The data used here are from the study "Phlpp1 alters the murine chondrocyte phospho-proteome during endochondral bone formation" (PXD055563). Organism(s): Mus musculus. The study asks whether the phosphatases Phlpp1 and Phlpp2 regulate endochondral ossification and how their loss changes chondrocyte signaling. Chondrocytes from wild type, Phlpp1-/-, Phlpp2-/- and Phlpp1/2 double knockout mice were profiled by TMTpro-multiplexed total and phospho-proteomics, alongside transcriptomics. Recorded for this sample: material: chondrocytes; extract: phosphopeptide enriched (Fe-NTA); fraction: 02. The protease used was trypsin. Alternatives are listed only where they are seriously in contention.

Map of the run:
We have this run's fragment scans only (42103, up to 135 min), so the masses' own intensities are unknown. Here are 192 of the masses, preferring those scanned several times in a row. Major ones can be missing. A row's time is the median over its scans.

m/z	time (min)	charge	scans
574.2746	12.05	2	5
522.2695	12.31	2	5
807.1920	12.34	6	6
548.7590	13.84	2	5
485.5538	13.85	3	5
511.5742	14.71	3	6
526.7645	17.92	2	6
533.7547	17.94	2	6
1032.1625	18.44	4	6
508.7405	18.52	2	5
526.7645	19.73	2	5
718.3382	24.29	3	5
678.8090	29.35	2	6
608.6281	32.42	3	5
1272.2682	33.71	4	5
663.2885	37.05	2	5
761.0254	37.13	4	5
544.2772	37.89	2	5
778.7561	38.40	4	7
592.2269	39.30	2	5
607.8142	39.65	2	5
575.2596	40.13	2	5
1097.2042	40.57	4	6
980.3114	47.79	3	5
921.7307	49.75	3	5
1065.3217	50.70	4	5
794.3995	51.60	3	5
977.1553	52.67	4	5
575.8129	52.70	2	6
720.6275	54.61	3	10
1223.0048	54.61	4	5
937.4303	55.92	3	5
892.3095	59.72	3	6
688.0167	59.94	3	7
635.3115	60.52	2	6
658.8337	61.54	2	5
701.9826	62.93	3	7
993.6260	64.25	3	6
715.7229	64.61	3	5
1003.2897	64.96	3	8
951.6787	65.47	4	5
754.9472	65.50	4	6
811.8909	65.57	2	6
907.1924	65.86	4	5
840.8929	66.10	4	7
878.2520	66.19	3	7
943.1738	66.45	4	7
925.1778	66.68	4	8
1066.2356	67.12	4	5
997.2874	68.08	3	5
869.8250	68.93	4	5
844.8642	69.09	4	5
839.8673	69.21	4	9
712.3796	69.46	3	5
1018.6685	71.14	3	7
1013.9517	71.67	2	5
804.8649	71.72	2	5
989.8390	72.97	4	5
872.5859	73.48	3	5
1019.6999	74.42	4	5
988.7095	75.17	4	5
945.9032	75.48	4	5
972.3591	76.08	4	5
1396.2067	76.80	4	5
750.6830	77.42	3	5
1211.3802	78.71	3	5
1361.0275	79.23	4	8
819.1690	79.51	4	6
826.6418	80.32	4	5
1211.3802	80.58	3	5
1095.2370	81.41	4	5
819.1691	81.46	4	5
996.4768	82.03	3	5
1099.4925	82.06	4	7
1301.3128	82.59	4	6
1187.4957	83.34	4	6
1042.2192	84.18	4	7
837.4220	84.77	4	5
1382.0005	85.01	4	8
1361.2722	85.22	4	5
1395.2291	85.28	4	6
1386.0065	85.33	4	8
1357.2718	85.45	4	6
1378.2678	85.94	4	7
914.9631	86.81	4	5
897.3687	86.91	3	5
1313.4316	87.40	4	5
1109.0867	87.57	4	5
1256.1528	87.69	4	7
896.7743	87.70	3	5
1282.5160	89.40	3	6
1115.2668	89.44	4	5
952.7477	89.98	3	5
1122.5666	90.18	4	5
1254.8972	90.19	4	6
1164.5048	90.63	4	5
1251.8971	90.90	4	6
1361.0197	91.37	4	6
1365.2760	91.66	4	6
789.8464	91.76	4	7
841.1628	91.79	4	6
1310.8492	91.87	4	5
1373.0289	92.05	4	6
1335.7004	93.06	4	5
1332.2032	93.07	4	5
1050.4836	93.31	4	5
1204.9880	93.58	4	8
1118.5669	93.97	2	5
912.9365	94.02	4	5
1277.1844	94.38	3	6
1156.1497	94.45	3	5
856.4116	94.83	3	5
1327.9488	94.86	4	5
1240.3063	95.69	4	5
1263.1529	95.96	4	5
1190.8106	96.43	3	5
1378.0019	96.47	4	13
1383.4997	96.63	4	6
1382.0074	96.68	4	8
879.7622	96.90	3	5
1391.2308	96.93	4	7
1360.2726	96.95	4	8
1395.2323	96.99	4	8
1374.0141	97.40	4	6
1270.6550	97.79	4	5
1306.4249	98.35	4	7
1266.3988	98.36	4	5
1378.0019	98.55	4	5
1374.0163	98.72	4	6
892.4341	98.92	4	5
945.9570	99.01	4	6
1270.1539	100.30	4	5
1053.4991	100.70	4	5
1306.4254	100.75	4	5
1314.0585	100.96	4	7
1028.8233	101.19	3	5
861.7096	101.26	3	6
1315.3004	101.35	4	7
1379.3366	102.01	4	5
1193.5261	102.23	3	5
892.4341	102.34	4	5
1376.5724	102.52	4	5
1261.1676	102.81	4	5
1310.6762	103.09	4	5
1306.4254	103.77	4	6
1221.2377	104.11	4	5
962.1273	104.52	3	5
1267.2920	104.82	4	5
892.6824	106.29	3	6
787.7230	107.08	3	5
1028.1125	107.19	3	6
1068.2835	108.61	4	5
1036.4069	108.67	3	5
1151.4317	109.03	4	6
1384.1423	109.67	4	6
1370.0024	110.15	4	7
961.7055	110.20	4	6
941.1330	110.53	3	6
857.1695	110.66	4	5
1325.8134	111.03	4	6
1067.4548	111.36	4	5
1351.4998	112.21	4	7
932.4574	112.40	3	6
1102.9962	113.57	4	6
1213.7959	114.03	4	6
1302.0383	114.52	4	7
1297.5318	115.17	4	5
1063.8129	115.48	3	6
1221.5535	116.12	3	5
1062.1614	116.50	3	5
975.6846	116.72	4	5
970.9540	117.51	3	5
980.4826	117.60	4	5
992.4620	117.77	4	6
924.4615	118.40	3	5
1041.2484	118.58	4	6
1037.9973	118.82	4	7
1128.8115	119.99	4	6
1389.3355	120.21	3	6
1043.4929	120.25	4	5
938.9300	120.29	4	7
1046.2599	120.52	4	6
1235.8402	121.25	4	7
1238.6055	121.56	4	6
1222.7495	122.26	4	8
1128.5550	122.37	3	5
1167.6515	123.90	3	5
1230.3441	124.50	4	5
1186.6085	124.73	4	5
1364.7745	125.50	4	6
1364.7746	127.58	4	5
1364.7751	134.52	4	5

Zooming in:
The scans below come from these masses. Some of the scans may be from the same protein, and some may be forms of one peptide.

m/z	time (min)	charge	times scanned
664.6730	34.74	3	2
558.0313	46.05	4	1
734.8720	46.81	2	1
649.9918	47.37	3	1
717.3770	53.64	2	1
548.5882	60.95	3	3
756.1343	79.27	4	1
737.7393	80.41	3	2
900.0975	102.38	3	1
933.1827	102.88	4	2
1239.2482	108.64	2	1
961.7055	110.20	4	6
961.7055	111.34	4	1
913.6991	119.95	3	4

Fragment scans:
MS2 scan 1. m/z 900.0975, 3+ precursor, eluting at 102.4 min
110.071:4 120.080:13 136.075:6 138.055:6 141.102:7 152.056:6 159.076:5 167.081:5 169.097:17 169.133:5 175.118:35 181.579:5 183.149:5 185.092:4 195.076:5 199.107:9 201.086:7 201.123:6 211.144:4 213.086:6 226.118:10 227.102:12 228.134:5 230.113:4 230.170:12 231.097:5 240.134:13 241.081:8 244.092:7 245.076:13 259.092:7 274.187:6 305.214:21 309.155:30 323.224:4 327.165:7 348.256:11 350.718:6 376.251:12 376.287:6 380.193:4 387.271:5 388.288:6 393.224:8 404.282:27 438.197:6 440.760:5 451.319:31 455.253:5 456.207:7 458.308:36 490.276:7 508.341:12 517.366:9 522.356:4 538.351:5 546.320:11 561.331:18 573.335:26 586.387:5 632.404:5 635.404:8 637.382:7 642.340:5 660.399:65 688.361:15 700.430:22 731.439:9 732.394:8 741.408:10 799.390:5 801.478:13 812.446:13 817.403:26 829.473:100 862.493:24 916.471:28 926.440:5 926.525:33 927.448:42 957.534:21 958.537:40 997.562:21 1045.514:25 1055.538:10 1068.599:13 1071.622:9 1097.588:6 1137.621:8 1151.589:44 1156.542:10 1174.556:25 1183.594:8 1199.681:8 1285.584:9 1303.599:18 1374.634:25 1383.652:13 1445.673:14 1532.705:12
Peaks accounted for: 141.102 is internal PA-CO | 159.076 is internal AS | 169.097 is internal PA | 175.118 is y1 | 199.107 is internal EP-CO | 201.086 is internal AE | 227.102 is internal EP | 230.113 is internal AAS | 231.097 is internal EE-CO | 240.134 is internal PAA | 241.081 is internal EE-H2O | 244.092 is internal NE | 245.076 is internal ED | 259.092 is internal EE | 274.187 is y2 | 305.214 is whole tag | 327.165 is internal PAAS | 376.287 is a1 | 387.271 is y3 | 404.282 is b1 | 458.308 is y4 | 517.366 is b2 | 573.335 is y5 | 586.387 is b3-H3PO4 | 688.361 is y6 | 700.430 is b4-H3PO4 | 799.390 is y7-H2O | 817.403 is y7 | 829.473 is b5-H3PO4 | 916.471 is y8 | 926.525 is b6-H3PO4 | 927.448 is b5 | 997.562 is b7-H3PO4 | 1045.514 is y9 | 1068.599 is b8-H3PO4 | 1156.542 is y10-H2O | 1174.556 is y10 | 1285.584 is y11-H2O | 1303.599 is y11 | 1374.634 is y12 | 1445.673 is y13 | 1532.705 is y14
Sequence: (tmtpro)-VLS(ph)NEPAASAAEEEVEDDALVR (confidence 99%)
Protein: Tubulin-specific chaperone D (Tbcd, Q8BYA0)

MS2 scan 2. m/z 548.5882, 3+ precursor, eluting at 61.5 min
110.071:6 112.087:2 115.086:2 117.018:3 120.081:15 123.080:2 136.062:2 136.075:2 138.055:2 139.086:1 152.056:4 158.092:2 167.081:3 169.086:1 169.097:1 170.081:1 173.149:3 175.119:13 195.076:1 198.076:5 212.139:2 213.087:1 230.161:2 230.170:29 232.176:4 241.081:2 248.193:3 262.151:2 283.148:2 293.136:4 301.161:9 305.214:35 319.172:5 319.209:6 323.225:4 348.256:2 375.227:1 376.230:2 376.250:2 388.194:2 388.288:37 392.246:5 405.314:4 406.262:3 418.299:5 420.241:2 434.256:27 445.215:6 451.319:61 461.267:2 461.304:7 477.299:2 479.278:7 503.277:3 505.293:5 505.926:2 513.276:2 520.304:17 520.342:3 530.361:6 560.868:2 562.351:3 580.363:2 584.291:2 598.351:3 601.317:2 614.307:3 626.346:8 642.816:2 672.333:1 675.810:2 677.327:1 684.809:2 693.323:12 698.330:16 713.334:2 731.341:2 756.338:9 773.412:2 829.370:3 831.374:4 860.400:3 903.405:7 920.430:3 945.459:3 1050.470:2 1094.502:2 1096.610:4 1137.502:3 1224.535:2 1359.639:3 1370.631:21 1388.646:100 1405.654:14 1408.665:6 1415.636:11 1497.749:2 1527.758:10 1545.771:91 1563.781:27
Peaks accounted for: 112.087 is immonium R-NH3 | 120.081 is immonium F | 158.092 is y1-NH3 | 175.119 is y1 | 262.151 is y2 | 301.161 is y3-H2O | 305.214 is whole tag | 319.172 is y3 | 388.194 is y4-H3PO4 | 392.246 is b1 | 445.215 is y5-H3PO4 | 461.267 is b2-H2O | 479.278 is b2 | 598.351 is a3 | 601.317 is y6-H3PO4 | 614.307 is b9-H3PO4²⁺ | 626.346 is b3 | 642.816 is b10-H3PO4²⁺ | 773.412 is b4 | 920.430 is y9-H3PO4 | 945.459 is b6
Sequence: (tmtpro)-SSFFGDRGS(ph)GSR (confidence 90%)
Protein: ATP-dependent RNA helicase DDX3X (Ddx3x, Q62167)

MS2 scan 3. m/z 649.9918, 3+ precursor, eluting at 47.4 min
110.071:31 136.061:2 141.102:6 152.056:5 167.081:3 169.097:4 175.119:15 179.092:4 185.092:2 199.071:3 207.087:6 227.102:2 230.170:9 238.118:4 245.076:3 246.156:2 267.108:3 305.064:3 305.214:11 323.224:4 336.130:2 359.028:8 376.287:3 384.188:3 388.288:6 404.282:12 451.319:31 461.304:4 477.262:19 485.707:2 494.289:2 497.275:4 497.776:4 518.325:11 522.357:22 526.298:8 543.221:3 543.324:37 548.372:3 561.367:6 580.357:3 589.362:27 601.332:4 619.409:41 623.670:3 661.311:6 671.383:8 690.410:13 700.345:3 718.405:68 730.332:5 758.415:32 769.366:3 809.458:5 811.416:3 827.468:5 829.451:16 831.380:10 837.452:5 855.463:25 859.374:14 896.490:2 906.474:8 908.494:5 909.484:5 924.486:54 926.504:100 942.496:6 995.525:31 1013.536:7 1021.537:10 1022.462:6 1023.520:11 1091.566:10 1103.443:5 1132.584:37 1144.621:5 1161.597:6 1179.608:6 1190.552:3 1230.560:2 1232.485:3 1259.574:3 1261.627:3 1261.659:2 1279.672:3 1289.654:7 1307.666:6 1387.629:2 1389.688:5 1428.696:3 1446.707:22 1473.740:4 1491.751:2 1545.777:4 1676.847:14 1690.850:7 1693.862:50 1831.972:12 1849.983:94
Peaks accounted for: 110.071 is immonium H | 141.102 is internal PA-CO | 167.081 is internal PS-H2O | 169.097 is internal PA | 175.119 is y1 | 185.092 is internal PS | 246.156 is y2 | 267.108 is internal EH | 305.064 is internal HS(ph) | 305.214 is whole tag | 376.287 is a1 | 384.188 is internal PASQ | 404.282 is b1 | 461.304 is b2 | 518.325 is b3 | 526.298 is y5-NH3 | 543.324 is y5 | 561.367 is a4 | 589.362 is b4 | 671.383 is y6 | 690.410 is a5 | 718.405 is b5 | 758.415 is y7 | 827.468 is a6 | 829.451 is y8 | 837.452 is b6-H2O | 855.463 is b6 | 908.494 is y9-H2O | 909.484 is y9-NH3 | 924.486 is b7-H3PO4 | 926.504 is y9 | 995.525 is y10-H3PO4 | 1021.537 is b8-H3PO4 | 1022.462 is b7 | 1132.584 is y11-H3PO4 | 1179.608 is b10-H3PO4 | 1190.552 is b9 | 1230.560 is y11 | 1259.574 is b10-H2O | 1261.627 is y12-H3PO4 | 1307.666 is b11-H3PO4 | 1387.629 is b11-H2O | 1389.688 is y14-H3PO4 | 1446.707 is y15-H3PO4 | 1491.751 is b13-H3PO4
Sequence: (tmtpro)-VGGAEHS(ph)PASQPSLAR (confidence 99%)
Protein: Lipase maturation factor 1 (Lmf1, Q3U3R4)

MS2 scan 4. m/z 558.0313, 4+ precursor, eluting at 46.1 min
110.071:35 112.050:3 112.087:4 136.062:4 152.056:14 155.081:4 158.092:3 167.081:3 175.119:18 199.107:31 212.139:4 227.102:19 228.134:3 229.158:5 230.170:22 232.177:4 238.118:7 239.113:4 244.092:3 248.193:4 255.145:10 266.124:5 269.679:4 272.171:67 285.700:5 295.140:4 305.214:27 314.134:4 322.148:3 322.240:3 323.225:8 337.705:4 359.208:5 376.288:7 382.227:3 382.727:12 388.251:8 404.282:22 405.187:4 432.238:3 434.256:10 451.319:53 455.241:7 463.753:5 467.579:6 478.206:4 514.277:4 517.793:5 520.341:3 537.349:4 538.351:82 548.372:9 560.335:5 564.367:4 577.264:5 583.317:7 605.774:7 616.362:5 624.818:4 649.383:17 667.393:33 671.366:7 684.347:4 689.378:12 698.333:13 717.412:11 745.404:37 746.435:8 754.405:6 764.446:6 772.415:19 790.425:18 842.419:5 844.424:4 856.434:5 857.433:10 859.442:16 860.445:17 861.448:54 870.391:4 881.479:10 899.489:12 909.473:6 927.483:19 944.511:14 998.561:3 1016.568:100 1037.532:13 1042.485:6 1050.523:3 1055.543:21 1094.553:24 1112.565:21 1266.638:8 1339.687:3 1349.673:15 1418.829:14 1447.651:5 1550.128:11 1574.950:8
Peaks accounted for: 110.071 is immonium H | 269.679 is y2²⁺ | 305.214 is whole tag | 314.134 is internal PES | 376.288 is a1 | 382.727 is y4²⁺ | 404.282 is b1 | 451.319 is y1 | 520.341 is y2-H2O | 538.351 is y2 | 560.335 is b3-H3PO4 | 577.264 is b7²⁺ | 605.774 is b8²⁺ | 649.383 is y3-H2O | 667.393 is y3 | 684.347 is b11-H3PO4²⁺ | 689.378 is b4-H3PO4 | 746.435 is y4-H2O | 764.446 is y4 | 790.425 is b5-H3PO4 | 870.391 is b5-H2O | 927.483 is b6-H3PO4 | 1055.543 is b7-H3PO4 | 1112.565 is b8-H3PO4 | 1266.638 is b10-H3PO4 | 1447.651 is b11-H2O
Sequence: (tmtpro)-VSS(ph)ETHQGPGTPESK(tmtpro) (confidence 50%); else (tmtpro)-VS(ph)SETHQGPGTPESK(tmtpro) (confidence 45%)
These differ only in where the modification sits.
Protein: Nuclear mitotic apparatus protein 1 (Numa1, E9Q7G0)

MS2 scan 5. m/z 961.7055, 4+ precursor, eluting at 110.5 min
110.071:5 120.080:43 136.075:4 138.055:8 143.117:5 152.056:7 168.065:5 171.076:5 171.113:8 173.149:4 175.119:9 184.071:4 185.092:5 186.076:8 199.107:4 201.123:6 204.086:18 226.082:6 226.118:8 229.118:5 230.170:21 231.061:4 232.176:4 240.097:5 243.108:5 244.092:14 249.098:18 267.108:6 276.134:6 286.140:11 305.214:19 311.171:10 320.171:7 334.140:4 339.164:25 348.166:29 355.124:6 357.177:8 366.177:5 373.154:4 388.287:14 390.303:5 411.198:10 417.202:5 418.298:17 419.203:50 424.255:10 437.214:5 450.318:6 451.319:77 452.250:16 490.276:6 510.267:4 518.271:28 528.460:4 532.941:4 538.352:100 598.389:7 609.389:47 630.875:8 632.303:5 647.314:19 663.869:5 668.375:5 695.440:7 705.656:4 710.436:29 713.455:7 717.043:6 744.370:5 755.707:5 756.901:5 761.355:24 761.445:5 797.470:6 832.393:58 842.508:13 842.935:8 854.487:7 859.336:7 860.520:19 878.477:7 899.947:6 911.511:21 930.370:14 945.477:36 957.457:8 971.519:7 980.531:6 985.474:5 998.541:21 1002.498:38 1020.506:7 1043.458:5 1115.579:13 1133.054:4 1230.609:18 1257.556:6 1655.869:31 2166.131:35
Peaks accounted for: 110.071 is immonium H | 120.080 is immonium F | 143.117 is internal VA-CO | 171.113 is internal VA | 201.123 is internal VE-CO | 226.082 is internal EN-H2O | 229.118 is internal VE | 243.108 is internal NQ | 244.092 is internal EN | 249.098 is b2-H3PO4 | 276.134 is internal QF | 286.140 is internal GLD | 305.214 is whole tag | 348.166 is b3-H3PO4 | 357.177 is internal LDQ | 373.154 is b6²⁺ | 419.203 is b4-H3PO4 | 451.319 is y1 | 518.271 is b5-H3PO4 | 538.352 is y2 | 609.389 is y3 | 647.314 is b6-H3PO4 | 710.436 is y4 | 761.355 is b7-H3PO4 | 797.470 is y5 | 832.393 is b8-H3PO4 | 854.487 is y6 | 859.336 is b7 | 911.511 is y7 | 930.370 is b8 | 945.477 is b9-H3PO4 | 957.457 is parent-NH3⁴⁺ | 980.531 is y8-H2O | 998.541 is y8 | 1002.498 is b10-H3PO4 | 1043.458 is b9 | 1115.579 is b11-H3PO4 | 1230.609 is b12-H3PO4
Sequence: (ac)-S(ph)HVAVENALGLDQQFAGLDLNSSDNQSGGSTASK(tmtpro) (confidence 99%)
Protein: ATP-dependent RNA helicase DDX3X (Ddx3x, Q62167)

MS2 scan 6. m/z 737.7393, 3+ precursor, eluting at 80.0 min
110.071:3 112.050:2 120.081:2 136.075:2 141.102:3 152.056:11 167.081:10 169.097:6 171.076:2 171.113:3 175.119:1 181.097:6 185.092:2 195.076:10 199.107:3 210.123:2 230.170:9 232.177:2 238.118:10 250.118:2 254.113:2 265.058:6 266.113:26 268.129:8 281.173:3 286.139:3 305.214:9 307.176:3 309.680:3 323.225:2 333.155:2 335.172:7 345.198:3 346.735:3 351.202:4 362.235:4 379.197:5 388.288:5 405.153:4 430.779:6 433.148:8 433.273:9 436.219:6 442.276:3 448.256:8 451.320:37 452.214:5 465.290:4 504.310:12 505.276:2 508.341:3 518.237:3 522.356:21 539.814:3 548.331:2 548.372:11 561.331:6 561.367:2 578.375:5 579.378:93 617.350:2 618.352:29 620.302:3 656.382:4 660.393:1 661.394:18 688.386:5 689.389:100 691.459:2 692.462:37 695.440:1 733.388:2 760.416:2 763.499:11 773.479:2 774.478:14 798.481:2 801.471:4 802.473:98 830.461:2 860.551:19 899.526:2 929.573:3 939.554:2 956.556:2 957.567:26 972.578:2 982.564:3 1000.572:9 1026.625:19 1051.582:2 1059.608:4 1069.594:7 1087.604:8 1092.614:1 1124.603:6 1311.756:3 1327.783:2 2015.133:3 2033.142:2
Peaks accounted for: 141.102 is internal PA-CO | 167.081 is internal SP-H2O | 169.097 is internal PA | 171.113 is internal LG | 181.097 is internal PT-H2O | 185.092 is internal SP | 199.107 is internal PT | 265.058 is internal PS(ph) | 268.129 is internal PTS-H2O | 286.139 is internal PTS | 305.214 is whole tag | 346.735 is y4²⁺ | 362.235 is b1 | 430.779 is y6²⁺ | 433.148 is internal PS(ph)PA | 433.273 is b2 | 451.320 is y1 | 465.290 is y7-H3PO4²⁺ | 504.310 is b3 | 505.276 is y7-H2O²⁺ | 522.356 is y2 | 561.331 is b4 | 561.367 is y3-H2O | 579.378 is y3 | 618.352 is b5 | 656.382 is y11-H3PO4²⁺ | 661.394 is a6 | 689.389 is b6 | 692.462 is y4 | 763.499 is y5 | 774.478 is a7 | 802.473 is b7 | 860.551 is y6 | 899.526 is b8 | 929.573 is y7-H3PO4 | 972.578 is a9 | 982.564 is b9-H2O | 1000.572 is b9 | 1026.625 is y8-H3PO4 | 1059.608 is a10 | 1069.594 is b10-H2O | 1087.604 is b10 | 1124.603 is y8 | 1311.756 is y11-H3PO4
Sequence: (tmtpro)-GAAGGALPTSPS(ph)PALGAK(tmtpro) (confidence 99%)
Protein: Inactive phospholipase C-like protein 2 (Plcl2, Q8K394)

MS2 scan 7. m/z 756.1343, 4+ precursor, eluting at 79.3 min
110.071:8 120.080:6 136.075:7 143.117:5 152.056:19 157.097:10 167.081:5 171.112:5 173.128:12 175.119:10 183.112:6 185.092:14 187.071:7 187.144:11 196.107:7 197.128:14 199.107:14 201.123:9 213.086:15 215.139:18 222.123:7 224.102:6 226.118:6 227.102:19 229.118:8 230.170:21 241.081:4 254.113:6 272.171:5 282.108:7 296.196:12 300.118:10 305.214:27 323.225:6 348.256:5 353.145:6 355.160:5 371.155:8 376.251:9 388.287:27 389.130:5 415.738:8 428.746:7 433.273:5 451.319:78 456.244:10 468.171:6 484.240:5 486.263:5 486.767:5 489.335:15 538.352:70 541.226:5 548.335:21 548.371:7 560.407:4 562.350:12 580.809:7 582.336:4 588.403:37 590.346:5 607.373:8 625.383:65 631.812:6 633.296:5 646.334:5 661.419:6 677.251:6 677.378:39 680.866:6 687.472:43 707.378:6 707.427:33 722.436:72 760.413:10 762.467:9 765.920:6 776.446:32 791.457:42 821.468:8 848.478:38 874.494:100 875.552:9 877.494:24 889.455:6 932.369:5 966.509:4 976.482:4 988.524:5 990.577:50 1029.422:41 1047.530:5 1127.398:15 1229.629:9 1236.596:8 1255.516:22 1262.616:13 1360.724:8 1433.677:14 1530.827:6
Peaks accounted for: -
Sequence: unidentified

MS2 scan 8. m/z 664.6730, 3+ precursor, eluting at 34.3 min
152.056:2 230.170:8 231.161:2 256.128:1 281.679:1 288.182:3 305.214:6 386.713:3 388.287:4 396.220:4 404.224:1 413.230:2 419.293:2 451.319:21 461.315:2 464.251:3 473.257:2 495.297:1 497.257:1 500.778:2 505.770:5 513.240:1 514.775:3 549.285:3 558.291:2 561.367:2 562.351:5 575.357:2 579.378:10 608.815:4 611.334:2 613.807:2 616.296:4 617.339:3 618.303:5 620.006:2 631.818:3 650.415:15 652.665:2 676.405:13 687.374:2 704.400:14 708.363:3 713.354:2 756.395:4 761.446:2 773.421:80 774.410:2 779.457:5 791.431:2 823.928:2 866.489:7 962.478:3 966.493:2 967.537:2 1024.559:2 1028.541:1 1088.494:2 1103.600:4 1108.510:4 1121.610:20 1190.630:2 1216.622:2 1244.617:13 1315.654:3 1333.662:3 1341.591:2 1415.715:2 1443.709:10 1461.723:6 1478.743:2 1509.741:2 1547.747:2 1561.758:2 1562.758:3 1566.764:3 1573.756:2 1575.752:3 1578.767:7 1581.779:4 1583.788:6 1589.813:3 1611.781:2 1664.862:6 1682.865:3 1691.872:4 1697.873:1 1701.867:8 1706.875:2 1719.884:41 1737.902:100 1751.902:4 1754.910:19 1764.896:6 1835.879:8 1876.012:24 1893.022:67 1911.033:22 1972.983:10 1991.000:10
Peaks accounted for: 231.161 is b1²⁺ | 256.128 is internal PGT | 281.679 is y2-NH3²⁺ | 288.182 is b2²⁺ | 305.214 is whole tag | 451.319 is y1 | 461.315 is b1 | 464.251 is b6-H3PO4²⁺ | 513.240 is b6²⁺ | 514.775 is b7-H3PO4²⁺ | 558.291 is b8-H3PO4²⁺ | 561.367 is y2-H2O | 562.351 is y2-NH3 | 575.357 is b2 | 579.378 is y2 | 650.415 is y3 | 676.405 is a3 | 687.374 is b3-NH3 | 704.400 is b3 | 761.446 is y4-H2O | 773.421 is b4-H3PO4 | 779.457 is y4 | 866.489 is y5 | 967.537 is y6 | 1024.559 is y7 | 1028.541 is b7-H3PO4 | 1103.600 is y8-H2O | 1108.510 is b7-H2O | 1121.610 is y8 | 1190.630 is y9-H3PO4 | 1244.617 is b9-H3PO4 | 1315.654 is b10-H3PO4 | 1443.709 is b11-H3PO4
Sequence: (tmtpro)-RNES(ph)PGTSEAQK(tmtpro) (confidence 99%)
Protein: 5'-3' exoribonuclease 1 (Xrn1, P97789)

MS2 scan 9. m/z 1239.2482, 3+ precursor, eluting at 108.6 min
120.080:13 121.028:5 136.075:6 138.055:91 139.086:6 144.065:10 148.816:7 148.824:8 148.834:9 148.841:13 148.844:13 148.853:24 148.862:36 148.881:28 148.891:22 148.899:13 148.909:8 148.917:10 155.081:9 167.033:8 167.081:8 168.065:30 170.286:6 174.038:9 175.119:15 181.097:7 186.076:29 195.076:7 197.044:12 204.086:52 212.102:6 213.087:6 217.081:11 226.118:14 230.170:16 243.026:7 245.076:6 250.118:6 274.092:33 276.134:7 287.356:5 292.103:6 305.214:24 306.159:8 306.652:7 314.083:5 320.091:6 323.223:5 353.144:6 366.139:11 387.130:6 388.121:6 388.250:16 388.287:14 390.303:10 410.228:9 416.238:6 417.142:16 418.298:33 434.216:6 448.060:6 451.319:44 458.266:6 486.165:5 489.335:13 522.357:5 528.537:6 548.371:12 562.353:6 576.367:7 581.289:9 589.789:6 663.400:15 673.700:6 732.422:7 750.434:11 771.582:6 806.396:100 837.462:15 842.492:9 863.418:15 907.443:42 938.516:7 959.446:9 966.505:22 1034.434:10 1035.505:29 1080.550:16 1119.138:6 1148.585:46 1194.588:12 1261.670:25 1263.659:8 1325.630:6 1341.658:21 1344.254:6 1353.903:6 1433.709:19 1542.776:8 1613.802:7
Peaks accounted for: 120.080 is immonium F | 175.119 is y1 | 305.214 is whole tag | 306.159 is y2 | 320.091 is internal M(ox)GD | 390.303 is a1 | 417.142 is internal PM(ox)GD | 418.298 is b1 | 434.216 is y3 | 489.335 is b2 | 548.371 is a3 | 576.367 is b3 | 581.289 is y4 | 663.400 is b4 | 732.422 is b5-H2O | 750.434 is b5 | 806.396 is y6 | 837.462 is b6 | 907.443 is y7 | 938.516 is a7 | 966.505 is b7 | 1035.505 is y8 | 1080.550 is b8 | 1148.585 is y9 | 1194.588 is b9 | 1261.670 is y10 | 1325.630 is y24-H3PO4²⁺ | 1341.658 is b10 | 1433.709 is y12 | 1613.802 is y14-CH4SO
Sequence: (tmtpro)-IASSSSENNFLSGS(ph)PSSPM(ox)GDILQTPQFQMR picked at isotope +2 (confidence 40%); else (tmtpro)-IASSSSENNFLSGSPSS(ph)PM(ox)GDILQTPQFQMR picked at isotope +2 (confidence 35%); else (tmtpro)-IASSSSENNFLS(ph)GSPSSPM(ox)GDILQTPQFQMR picked at isotope +2 (confidence 15%); else (tmtpro)-IASSSSENNFLSGSPS(ph)SPM(ox)GDILQTPQFQMR picked at isotope +2 (confidence 10%)
These differ only in where the modification sits.
Protein: Nuclear mitotic apparatus protein 1 (Numa1, E9Q7G0)

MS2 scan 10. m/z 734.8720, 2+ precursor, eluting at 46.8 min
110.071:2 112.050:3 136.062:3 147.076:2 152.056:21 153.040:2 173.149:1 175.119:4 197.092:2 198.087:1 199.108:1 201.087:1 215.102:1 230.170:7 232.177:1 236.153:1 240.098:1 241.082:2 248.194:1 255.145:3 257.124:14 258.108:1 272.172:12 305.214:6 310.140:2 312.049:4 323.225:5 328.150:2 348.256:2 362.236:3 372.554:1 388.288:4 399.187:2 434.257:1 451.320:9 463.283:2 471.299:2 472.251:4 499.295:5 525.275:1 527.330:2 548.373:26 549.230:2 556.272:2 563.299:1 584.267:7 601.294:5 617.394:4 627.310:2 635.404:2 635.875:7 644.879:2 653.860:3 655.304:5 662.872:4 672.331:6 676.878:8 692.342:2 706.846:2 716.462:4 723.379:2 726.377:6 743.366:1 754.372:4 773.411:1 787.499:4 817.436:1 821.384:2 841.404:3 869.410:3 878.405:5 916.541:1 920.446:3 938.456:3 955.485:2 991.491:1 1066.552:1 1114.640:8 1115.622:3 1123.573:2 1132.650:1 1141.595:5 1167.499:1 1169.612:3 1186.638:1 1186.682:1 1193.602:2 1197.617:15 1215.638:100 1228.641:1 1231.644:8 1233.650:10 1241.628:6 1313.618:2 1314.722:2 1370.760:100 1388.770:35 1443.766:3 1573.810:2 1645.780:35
Peaks accounted for: 305.214 is whole tag | 451.320 is y1 | 463.283 is b2 | 548.373 is y2 | 617.394 is y3-H3PO4 | 726.377 is a5 | 754.372 is b5 | 920.446 is b7-H3PO4
Sequence: (tmtpro)-TGSM(ox)GS(ph)PK(tmtpro) (confidence 45%)
Protein: MAM domain containing glycosylphosphatidylinositol anchor 1 (Mdga1, E9Q6S8), if the peptide is right

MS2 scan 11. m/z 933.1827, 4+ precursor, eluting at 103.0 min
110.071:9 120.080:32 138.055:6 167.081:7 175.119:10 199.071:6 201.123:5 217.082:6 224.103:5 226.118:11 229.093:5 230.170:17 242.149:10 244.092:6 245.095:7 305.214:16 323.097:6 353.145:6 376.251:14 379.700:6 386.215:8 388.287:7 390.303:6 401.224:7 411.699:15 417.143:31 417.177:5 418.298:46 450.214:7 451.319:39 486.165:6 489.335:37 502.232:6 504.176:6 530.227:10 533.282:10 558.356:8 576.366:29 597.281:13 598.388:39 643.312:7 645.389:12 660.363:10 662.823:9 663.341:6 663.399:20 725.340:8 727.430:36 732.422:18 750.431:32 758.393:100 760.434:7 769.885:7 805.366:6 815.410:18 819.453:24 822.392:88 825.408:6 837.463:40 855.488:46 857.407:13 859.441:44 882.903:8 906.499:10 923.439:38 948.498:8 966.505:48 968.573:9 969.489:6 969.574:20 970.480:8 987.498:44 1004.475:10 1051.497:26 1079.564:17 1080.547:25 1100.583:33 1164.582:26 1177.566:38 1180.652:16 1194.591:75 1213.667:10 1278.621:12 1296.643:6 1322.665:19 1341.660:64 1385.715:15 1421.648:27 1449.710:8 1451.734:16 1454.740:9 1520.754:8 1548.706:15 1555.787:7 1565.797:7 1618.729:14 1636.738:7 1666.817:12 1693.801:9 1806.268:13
Peaks accounted for: 120.080 is immonium F | 175.119 is y1 | 199.071 is internal SE-H2O | 201.123 is internal LS | 217.082 is internal SE | 226.118 is internal PQ | 229.093 is internal NN | 242.149 is internal LQ | 244.092 is internal EN | 245.095 is internal PM(ox) | 305.214 is whole tag | 379.700 is y6-CH4SO²⁺ | 386.215 is y3-CH4SO | 390.303 is a1 | 411.699 is y6²⁺ | 417.143 is internal PM(ox)GD | 418.298 is b1 | 450.214 is y3 | 489.335 is b2 | 530.227 is internal PM(ox)GDI | 533.282 is y4-CH4SO | 558.356 is b3-H2O | 576.366 is b3 | 597.281 is y4 | 643.312 is internal PM(ox)GDIL | 645.389 is b4-H2O | 663.399 is b4 | 725.340 is y5 | 732.422 is b5-H2O | 750.431 is b5 | 758.393 is y6-CH4SO | 805.366 is y6-NH3 | 819.453 is b6-H2O | 822.392 is y6 | 837.463 is b6 | 859.441 is y7-CH4SO | 923.439 is y7 | 948.498 is b7-H2O | 966.505 is b7 | 987.498 is y8-CH4SO | 1051.497 is y8 | 1080.547 is b8 | 1100.583 is y9-CH4SO | 1164.582 is y9 | 1177.566 is b9-NH3 | 1194.591 is b9 | 1213.667 is y10-CH4SO | 1341.660 is b10 | 1385.715 is y12-CH4SO | 1449.710 is y12 | 1454.740 is b11 | 1693.801 is y14
Sequence: (tmtpro)-IASSSSENNFLSGS(ph)PSSPM(ox)GDILQTPQFQM(ox)R (confidence 45%); else (tmtpro)-IASSSSENNFLSGSPSS(ph)PM(ox)GDILQTPQFQM(ox)R (confidence 35%); else (tmtpro)-IASSSSENNFLS(ph)GSPSSPM(ox)GDILQTPQFQM(ox)R (confidence 10%); else (tmtpro)-IASSSSENNFLSGSPS(ph)SPM(ox)GDILQTPQFQM(ox)R (confidence 10%)
These differ only in where the modification sits.
Protein: Nuclear mitotic apparatus protein 1 (Numa1, E9Q7G0)

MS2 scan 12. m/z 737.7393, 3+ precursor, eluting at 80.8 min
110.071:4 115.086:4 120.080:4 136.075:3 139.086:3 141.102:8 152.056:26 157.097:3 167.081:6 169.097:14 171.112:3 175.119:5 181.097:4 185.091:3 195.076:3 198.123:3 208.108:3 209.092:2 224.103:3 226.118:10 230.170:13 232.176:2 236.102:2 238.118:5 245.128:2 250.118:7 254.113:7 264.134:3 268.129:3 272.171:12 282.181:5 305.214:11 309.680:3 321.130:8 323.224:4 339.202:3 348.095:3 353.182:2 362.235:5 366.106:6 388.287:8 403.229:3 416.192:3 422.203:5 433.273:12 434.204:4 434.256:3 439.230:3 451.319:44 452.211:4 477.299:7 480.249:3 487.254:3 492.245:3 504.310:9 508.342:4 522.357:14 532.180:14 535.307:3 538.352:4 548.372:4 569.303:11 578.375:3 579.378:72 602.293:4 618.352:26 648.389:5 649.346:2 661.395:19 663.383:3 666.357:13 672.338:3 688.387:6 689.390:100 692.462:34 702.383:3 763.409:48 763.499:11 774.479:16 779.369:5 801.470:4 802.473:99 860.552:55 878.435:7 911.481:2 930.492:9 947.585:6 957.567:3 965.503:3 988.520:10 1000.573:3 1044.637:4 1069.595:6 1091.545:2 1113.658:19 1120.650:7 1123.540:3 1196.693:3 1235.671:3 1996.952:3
The same precursor as scan 6. A modification may sit on another residue here, which would move the fragments between the two sites. Recurring here: that scan's b7, b9, y1, y2, y3, y4, y5 and y6.
Peaks accounted for: 141.102 is internal PA-CO | 157.097 is internal PS-CO | 167.081 is internal PS-H2O | 169.097 is internal PA | 171.112 is internal LG | 185.091 is internal PS | 282.181 is internal ALP | 305.214 is whole tag | 339.202 is internal GALP | 348.095 is internal PTS(ph)-H2O | 353.182 is internal PSPA | 362.235 is b1 | 366.106 is internal PTS(ph) | 433.273 is b2 | 451.319 is y1 | 504.310 is b3 | 522.357 is y2 | 579.378 is y3 | 618.352 is b5 | 661.395 is a6 | 689.390 is b6 | 692.462 is y4 | 763.499 is y5 | 774.479 is a7 | 802.473 is b7 | 860.552 is y6 | 947.585 is y7 | 1000.573 is b9 | 1044.637 is y8 | 1069.595 is b10-H3PO4 | 1113.658 is y9-H3PO4
Sequence: (tmtpro)-GAAGGALPTS(ph)PSPALGAK(tmtpro) (confidence 98%)
Protein: Inactive phospholipase C-like protein 2 (Plcl2, Q8K394)

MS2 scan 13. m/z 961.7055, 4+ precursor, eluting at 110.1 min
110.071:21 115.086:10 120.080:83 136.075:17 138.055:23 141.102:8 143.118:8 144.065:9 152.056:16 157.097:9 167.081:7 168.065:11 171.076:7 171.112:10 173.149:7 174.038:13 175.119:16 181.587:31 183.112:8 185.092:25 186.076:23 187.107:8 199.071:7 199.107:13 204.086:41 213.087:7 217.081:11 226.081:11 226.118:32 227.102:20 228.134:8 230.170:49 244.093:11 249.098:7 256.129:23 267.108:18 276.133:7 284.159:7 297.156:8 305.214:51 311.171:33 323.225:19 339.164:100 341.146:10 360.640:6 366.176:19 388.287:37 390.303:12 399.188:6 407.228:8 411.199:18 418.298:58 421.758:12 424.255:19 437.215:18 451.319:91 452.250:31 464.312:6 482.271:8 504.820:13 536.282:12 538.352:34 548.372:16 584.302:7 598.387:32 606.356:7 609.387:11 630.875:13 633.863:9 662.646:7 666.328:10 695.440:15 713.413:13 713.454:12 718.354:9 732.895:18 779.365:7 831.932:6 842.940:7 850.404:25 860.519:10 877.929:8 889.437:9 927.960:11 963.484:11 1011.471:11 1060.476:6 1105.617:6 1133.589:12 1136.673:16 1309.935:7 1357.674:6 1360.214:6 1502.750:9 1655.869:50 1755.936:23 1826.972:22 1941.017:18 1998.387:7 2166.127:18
Peaks accounted for: 110.071 is immonium H | 120.080 is immonium F | 249.098 is b2-H2O | 267.108 is b2 | 276.133 is internal FAG | 305.214 is whole tag | 366.176 is b3 | 437.215 is b4 | 451.319 is y1 | 536.282 is b5 | 538.352 is y2 | 609.387 is y3 | 779.365 is b7 | 850.404 is b8 | 963.484 is b9 | 1133.589 is b11
Sequence: (ac)-SHVAVENALGLDQQFAGLDLNSSDNQS(ph)GGSTASK(tmtpro) (confidence 35%); else (ac)-SHVAVENALGLDQQFAGLDLNSSDNQSGGS(ph)TASK(tmtpro) (confidence 25%); else (ac)-SHVAVENALGLDQQFAGLDLNS(ph)SDNQSGGSTASK(tmtpro) (confidence 10%); else (ac)-SHVAVENALGLDQQFAGLDLNSS(ph)DNQSGGSTASK(tmtpro) (confidence 10%)
These differ only in where the modification sits.
Protein: ATP-dependent RNA helicase DDX3X (Ddx3x, Q62167), if the peptide is right

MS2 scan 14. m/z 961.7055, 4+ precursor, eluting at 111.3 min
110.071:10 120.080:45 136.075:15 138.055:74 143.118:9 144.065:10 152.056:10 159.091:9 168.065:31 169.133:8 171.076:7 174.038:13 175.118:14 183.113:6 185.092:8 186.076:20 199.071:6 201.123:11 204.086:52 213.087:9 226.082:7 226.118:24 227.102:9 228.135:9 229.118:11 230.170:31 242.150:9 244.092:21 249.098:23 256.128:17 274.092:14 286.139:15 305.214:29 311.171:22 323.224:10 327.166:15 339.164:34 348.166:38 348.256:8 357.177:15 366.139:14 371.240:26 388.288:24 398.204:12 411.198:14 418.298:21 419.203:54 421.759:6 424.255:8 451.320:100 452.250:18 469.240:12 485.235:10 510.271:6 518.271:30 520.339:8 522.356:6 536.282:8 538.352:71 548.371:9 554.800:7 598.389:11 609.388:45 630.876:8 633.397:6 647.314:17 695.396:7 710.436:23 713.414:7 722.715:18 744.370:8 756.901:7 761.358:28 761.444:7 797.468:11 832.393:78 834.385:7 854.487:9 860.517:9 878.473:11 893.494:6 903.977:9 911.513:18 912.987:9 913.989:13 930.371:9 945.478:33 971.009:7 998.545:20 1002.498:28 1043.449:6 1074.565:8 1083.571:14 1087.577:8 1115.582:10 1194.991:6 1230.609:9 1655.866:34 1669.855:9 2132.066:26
Same precursor as scan 5. Recurring here: that scan's y1, y2, y3, y4, y5, y6, y7 and y8.
Peaks accounted for: 110.071 is immonium H | 120.080 is immonium F | 174.038 is b2²⁺ | 201.123 is internal VE-CO | 226.082 is internal EN-H2O | 228.135 is internal LN | 229.118 is internal VE | 242.150 is internal ALG | 244.092 is internal EN | 249.098 is b2-H3PO4 | 286.139 is internal GLD | 305.214 is whole tag | 348.166 is b3-H3PO4 | 357.177 is internal LDQ | 419.203 is b4-H3PO4 | 451.320 is y1 | 485.235 is internal LDQQ | 518.271 is b5-H3PO4 | 520.339 is y2-H2O | 538.352 is y2 | 554.800 is y9-H2O²⁺ | 609.388 is y3 | 647.314 is b6-H3PO4 | 710.436 is y4 | 761.358 is b7-H3PO4 | 797.468 is y5 | 832.393 is b8-H3PO4 | 854.487 is y6 | 893.494 is y7-H2O | 911.513 is y7 | 930.371 is b8 | 945.478 is b9-H3PO4 | 998.545 is y8 | 1002.498 is b10-H3PO4 | 1043.449 is b9 | 1115.582 is b11-H3PO4 | 1230.609 is b12-H3PO4
Sequence: (ac)-S(ph)HVAVENALGLDQQFAGLDLNSSDNQSGGSTASK(tmtpro) (confidence 99%)
Protein: ATP-dependent RNA helicase DDX3X (Ddx3x, Q62167)

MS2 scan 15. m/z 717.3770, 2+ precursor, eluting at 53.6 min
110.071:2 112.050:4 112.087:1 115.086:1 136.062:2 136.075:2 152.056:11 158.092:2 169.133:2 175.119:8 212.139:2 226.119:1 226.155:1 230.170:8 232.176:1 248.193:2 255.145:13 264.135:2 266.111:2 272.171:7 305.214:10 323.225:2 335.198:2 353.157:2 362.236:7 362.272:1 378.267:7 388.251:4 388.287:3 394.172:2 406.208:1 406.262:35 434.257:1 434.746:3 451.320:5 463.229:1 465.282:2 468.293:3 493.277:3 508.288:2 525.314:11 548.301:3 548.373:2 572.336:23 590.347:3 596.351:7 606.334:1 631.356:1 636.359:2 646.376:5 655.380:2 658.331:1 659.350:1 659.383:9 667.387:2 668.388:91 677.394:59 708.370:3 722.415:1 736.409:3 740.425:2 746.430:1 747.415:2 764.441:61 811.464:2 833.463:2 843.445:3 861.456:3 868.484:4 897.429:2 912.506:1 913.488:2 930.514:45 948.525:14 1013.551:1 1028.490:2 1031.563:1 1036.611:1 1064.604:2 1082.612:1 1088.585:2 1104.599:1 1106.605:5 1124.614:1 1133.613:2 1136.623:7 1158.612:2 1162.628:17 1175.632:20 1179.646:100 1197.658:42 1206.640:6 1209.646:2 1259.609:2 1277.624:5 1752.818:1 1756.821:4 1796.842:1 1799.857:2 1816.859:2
Peaks accounted for: 112.087 is immonium R-NH3 | 158.092 is y1-NH3 | 175.119 is y1 | 226.119 is internal AGP | 255.145 is y2-NH3 | 272.171 is y2 | 305.214 is whole tag | 378.267 is a1 | 406.262 is b1 | 468.293 is y4 | 493.277 is internal PAAGPV | 508.288 is y5-NH3 | 525.314 is y5 | 572.336 is b3-H3PO4 | 596.351 is y6 | 667.387 is y7 | 668.388 is parent-H3PO4²⁺ | 708.370 is parent-H2O²⁺ | 740.425 is b5-H3PO4 | 747.415 is y8-NH3 | 764.441 is y8 | 811.464 is b6-H3PO4 | 833.463 is y9-H3PO4 | 868.484 is b7-H3PO4 | 930.514 is y10-H3PO4 | 1028.490 is y10 | 1064.604 is b9-H3PO4
Sequence: (tmtpro)-TPS(ph)PAAGPVPR (confidence 99%)
Protein: Inactive phospholipase C-like protein 2 (Plcl2, Q8K394)

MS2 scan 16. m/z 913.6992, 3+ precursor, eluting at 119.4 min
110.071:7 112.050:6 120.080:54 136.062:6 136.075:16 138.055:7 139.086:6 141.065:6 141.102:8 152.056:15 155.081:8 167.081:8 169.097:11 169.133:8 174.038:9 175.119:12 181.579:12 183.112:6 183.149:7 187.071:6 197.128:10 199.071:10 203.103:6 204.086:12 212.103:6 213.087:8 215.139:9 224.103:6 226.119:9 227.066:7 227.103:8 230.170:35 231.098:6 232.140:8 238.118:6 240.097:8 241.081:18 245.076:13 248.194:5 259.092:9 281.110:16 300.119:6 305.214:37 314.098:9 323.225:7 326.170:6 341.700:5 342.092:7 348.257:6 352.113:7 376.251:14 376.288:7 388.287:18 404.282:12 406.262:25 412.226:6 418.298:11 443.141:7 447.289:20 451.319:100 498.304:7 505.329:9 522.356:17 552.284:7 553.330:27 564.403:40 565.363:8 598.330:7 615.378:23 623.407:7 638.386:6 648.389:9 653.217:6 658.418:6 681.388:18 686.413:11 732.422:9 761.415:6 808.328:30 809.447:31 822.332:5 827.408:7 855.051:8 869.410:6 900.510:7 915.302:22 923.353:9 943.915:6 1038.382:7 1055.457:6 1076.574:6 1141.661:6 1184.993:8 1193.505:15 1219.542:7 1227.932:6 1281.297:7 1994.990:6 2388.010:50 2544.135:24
Peaks accounted for: -
Sequence: unassigned

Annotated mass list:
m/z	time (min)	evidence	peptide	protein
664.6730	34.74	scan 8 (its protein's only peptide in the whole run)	(tmtpro)-RNES(ph)PGTSEAQK(tmtpro)	Xrn1 (rests on one peptide)
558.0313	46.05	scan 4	(tmtpro)-VSS(ph)ETHQGPGTPESK(tmtpro) (site uncertain)	Numa1
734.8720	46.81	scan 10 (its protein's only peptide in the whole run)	(tmtpro)-TGSM(ox)GS(ph)PK(tmtpro) (only a guess)	Mdga1, if the peptide is right (rests on one peptide)
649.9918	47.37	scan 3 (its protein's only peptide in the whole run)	(tmtpro)-VGGAEHS(ph)PASQPSLAR	Lmf1 (rests on one peptide)
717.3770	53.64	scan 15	(tmtpro)-TPS(ph)PAAGPVPR	Plcl2
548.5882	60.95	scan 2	(tmtpro)-SSFFGDRGS(ph)GSR	Ddx3x
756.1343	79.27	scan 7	no label	-
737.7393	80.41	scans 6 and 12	(tmtpro)-GAAGGALPTSPS(ph)PALGAK(tmtpro)	Plcl2
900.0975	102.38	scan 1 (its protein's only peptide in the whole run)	(tmtpro)-VLS(ph)NEPAASAAEEEVEDDALVR	Tbcd (rests on one peptide)
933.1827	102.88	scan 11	(tmtpro)-IASSSSENNFLSGS(ph)PSSPM(ox)GDILQTPQFQM(ox)R (site uncertain)	Numa1
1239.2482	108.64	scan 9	(tmtpro)-IASSSSENNFLSGS(ph)PSSPM(ox)GDILQTPQFQMR picked at isotope +2 (site uncertain)	Numa1
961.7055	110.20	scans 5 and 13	(ac)-S(ph)HVAVENALGLDQQFAGLDLNSSDNQSGGSTASK(tmtpro)	Ddx3x
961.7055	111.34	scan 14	(ac)-S(ph)HVAVENALGLDQQFAGLDLNSSDNQSGGSTASK(tmtpro)	Ddx3x
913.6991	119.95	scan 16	no label	-

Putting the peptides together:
- Scans 2, 5 and 14: 2 peptides of ATP-dependent RNA helicase DDX3X (Ddx3x, Q62167). These scans cover residues 2-35 and 82-93 of its 662 residues. Scan 13 may belong here too.
- Scans 4, 9 and 11: 2 peptides of Nuclear mitotic apparatus protein 1 (Numa1, E9Q7G0). These scans cover residues 185-215 and 1972-1986 of its 2094 residues.
- Scans 6, 12 and 15: 2 peptides of Inactive phospholipase C-like protein 2 (Plcl2, Q8K394). These scans cover residues 7-24 and 85-95 of its 1128 residues.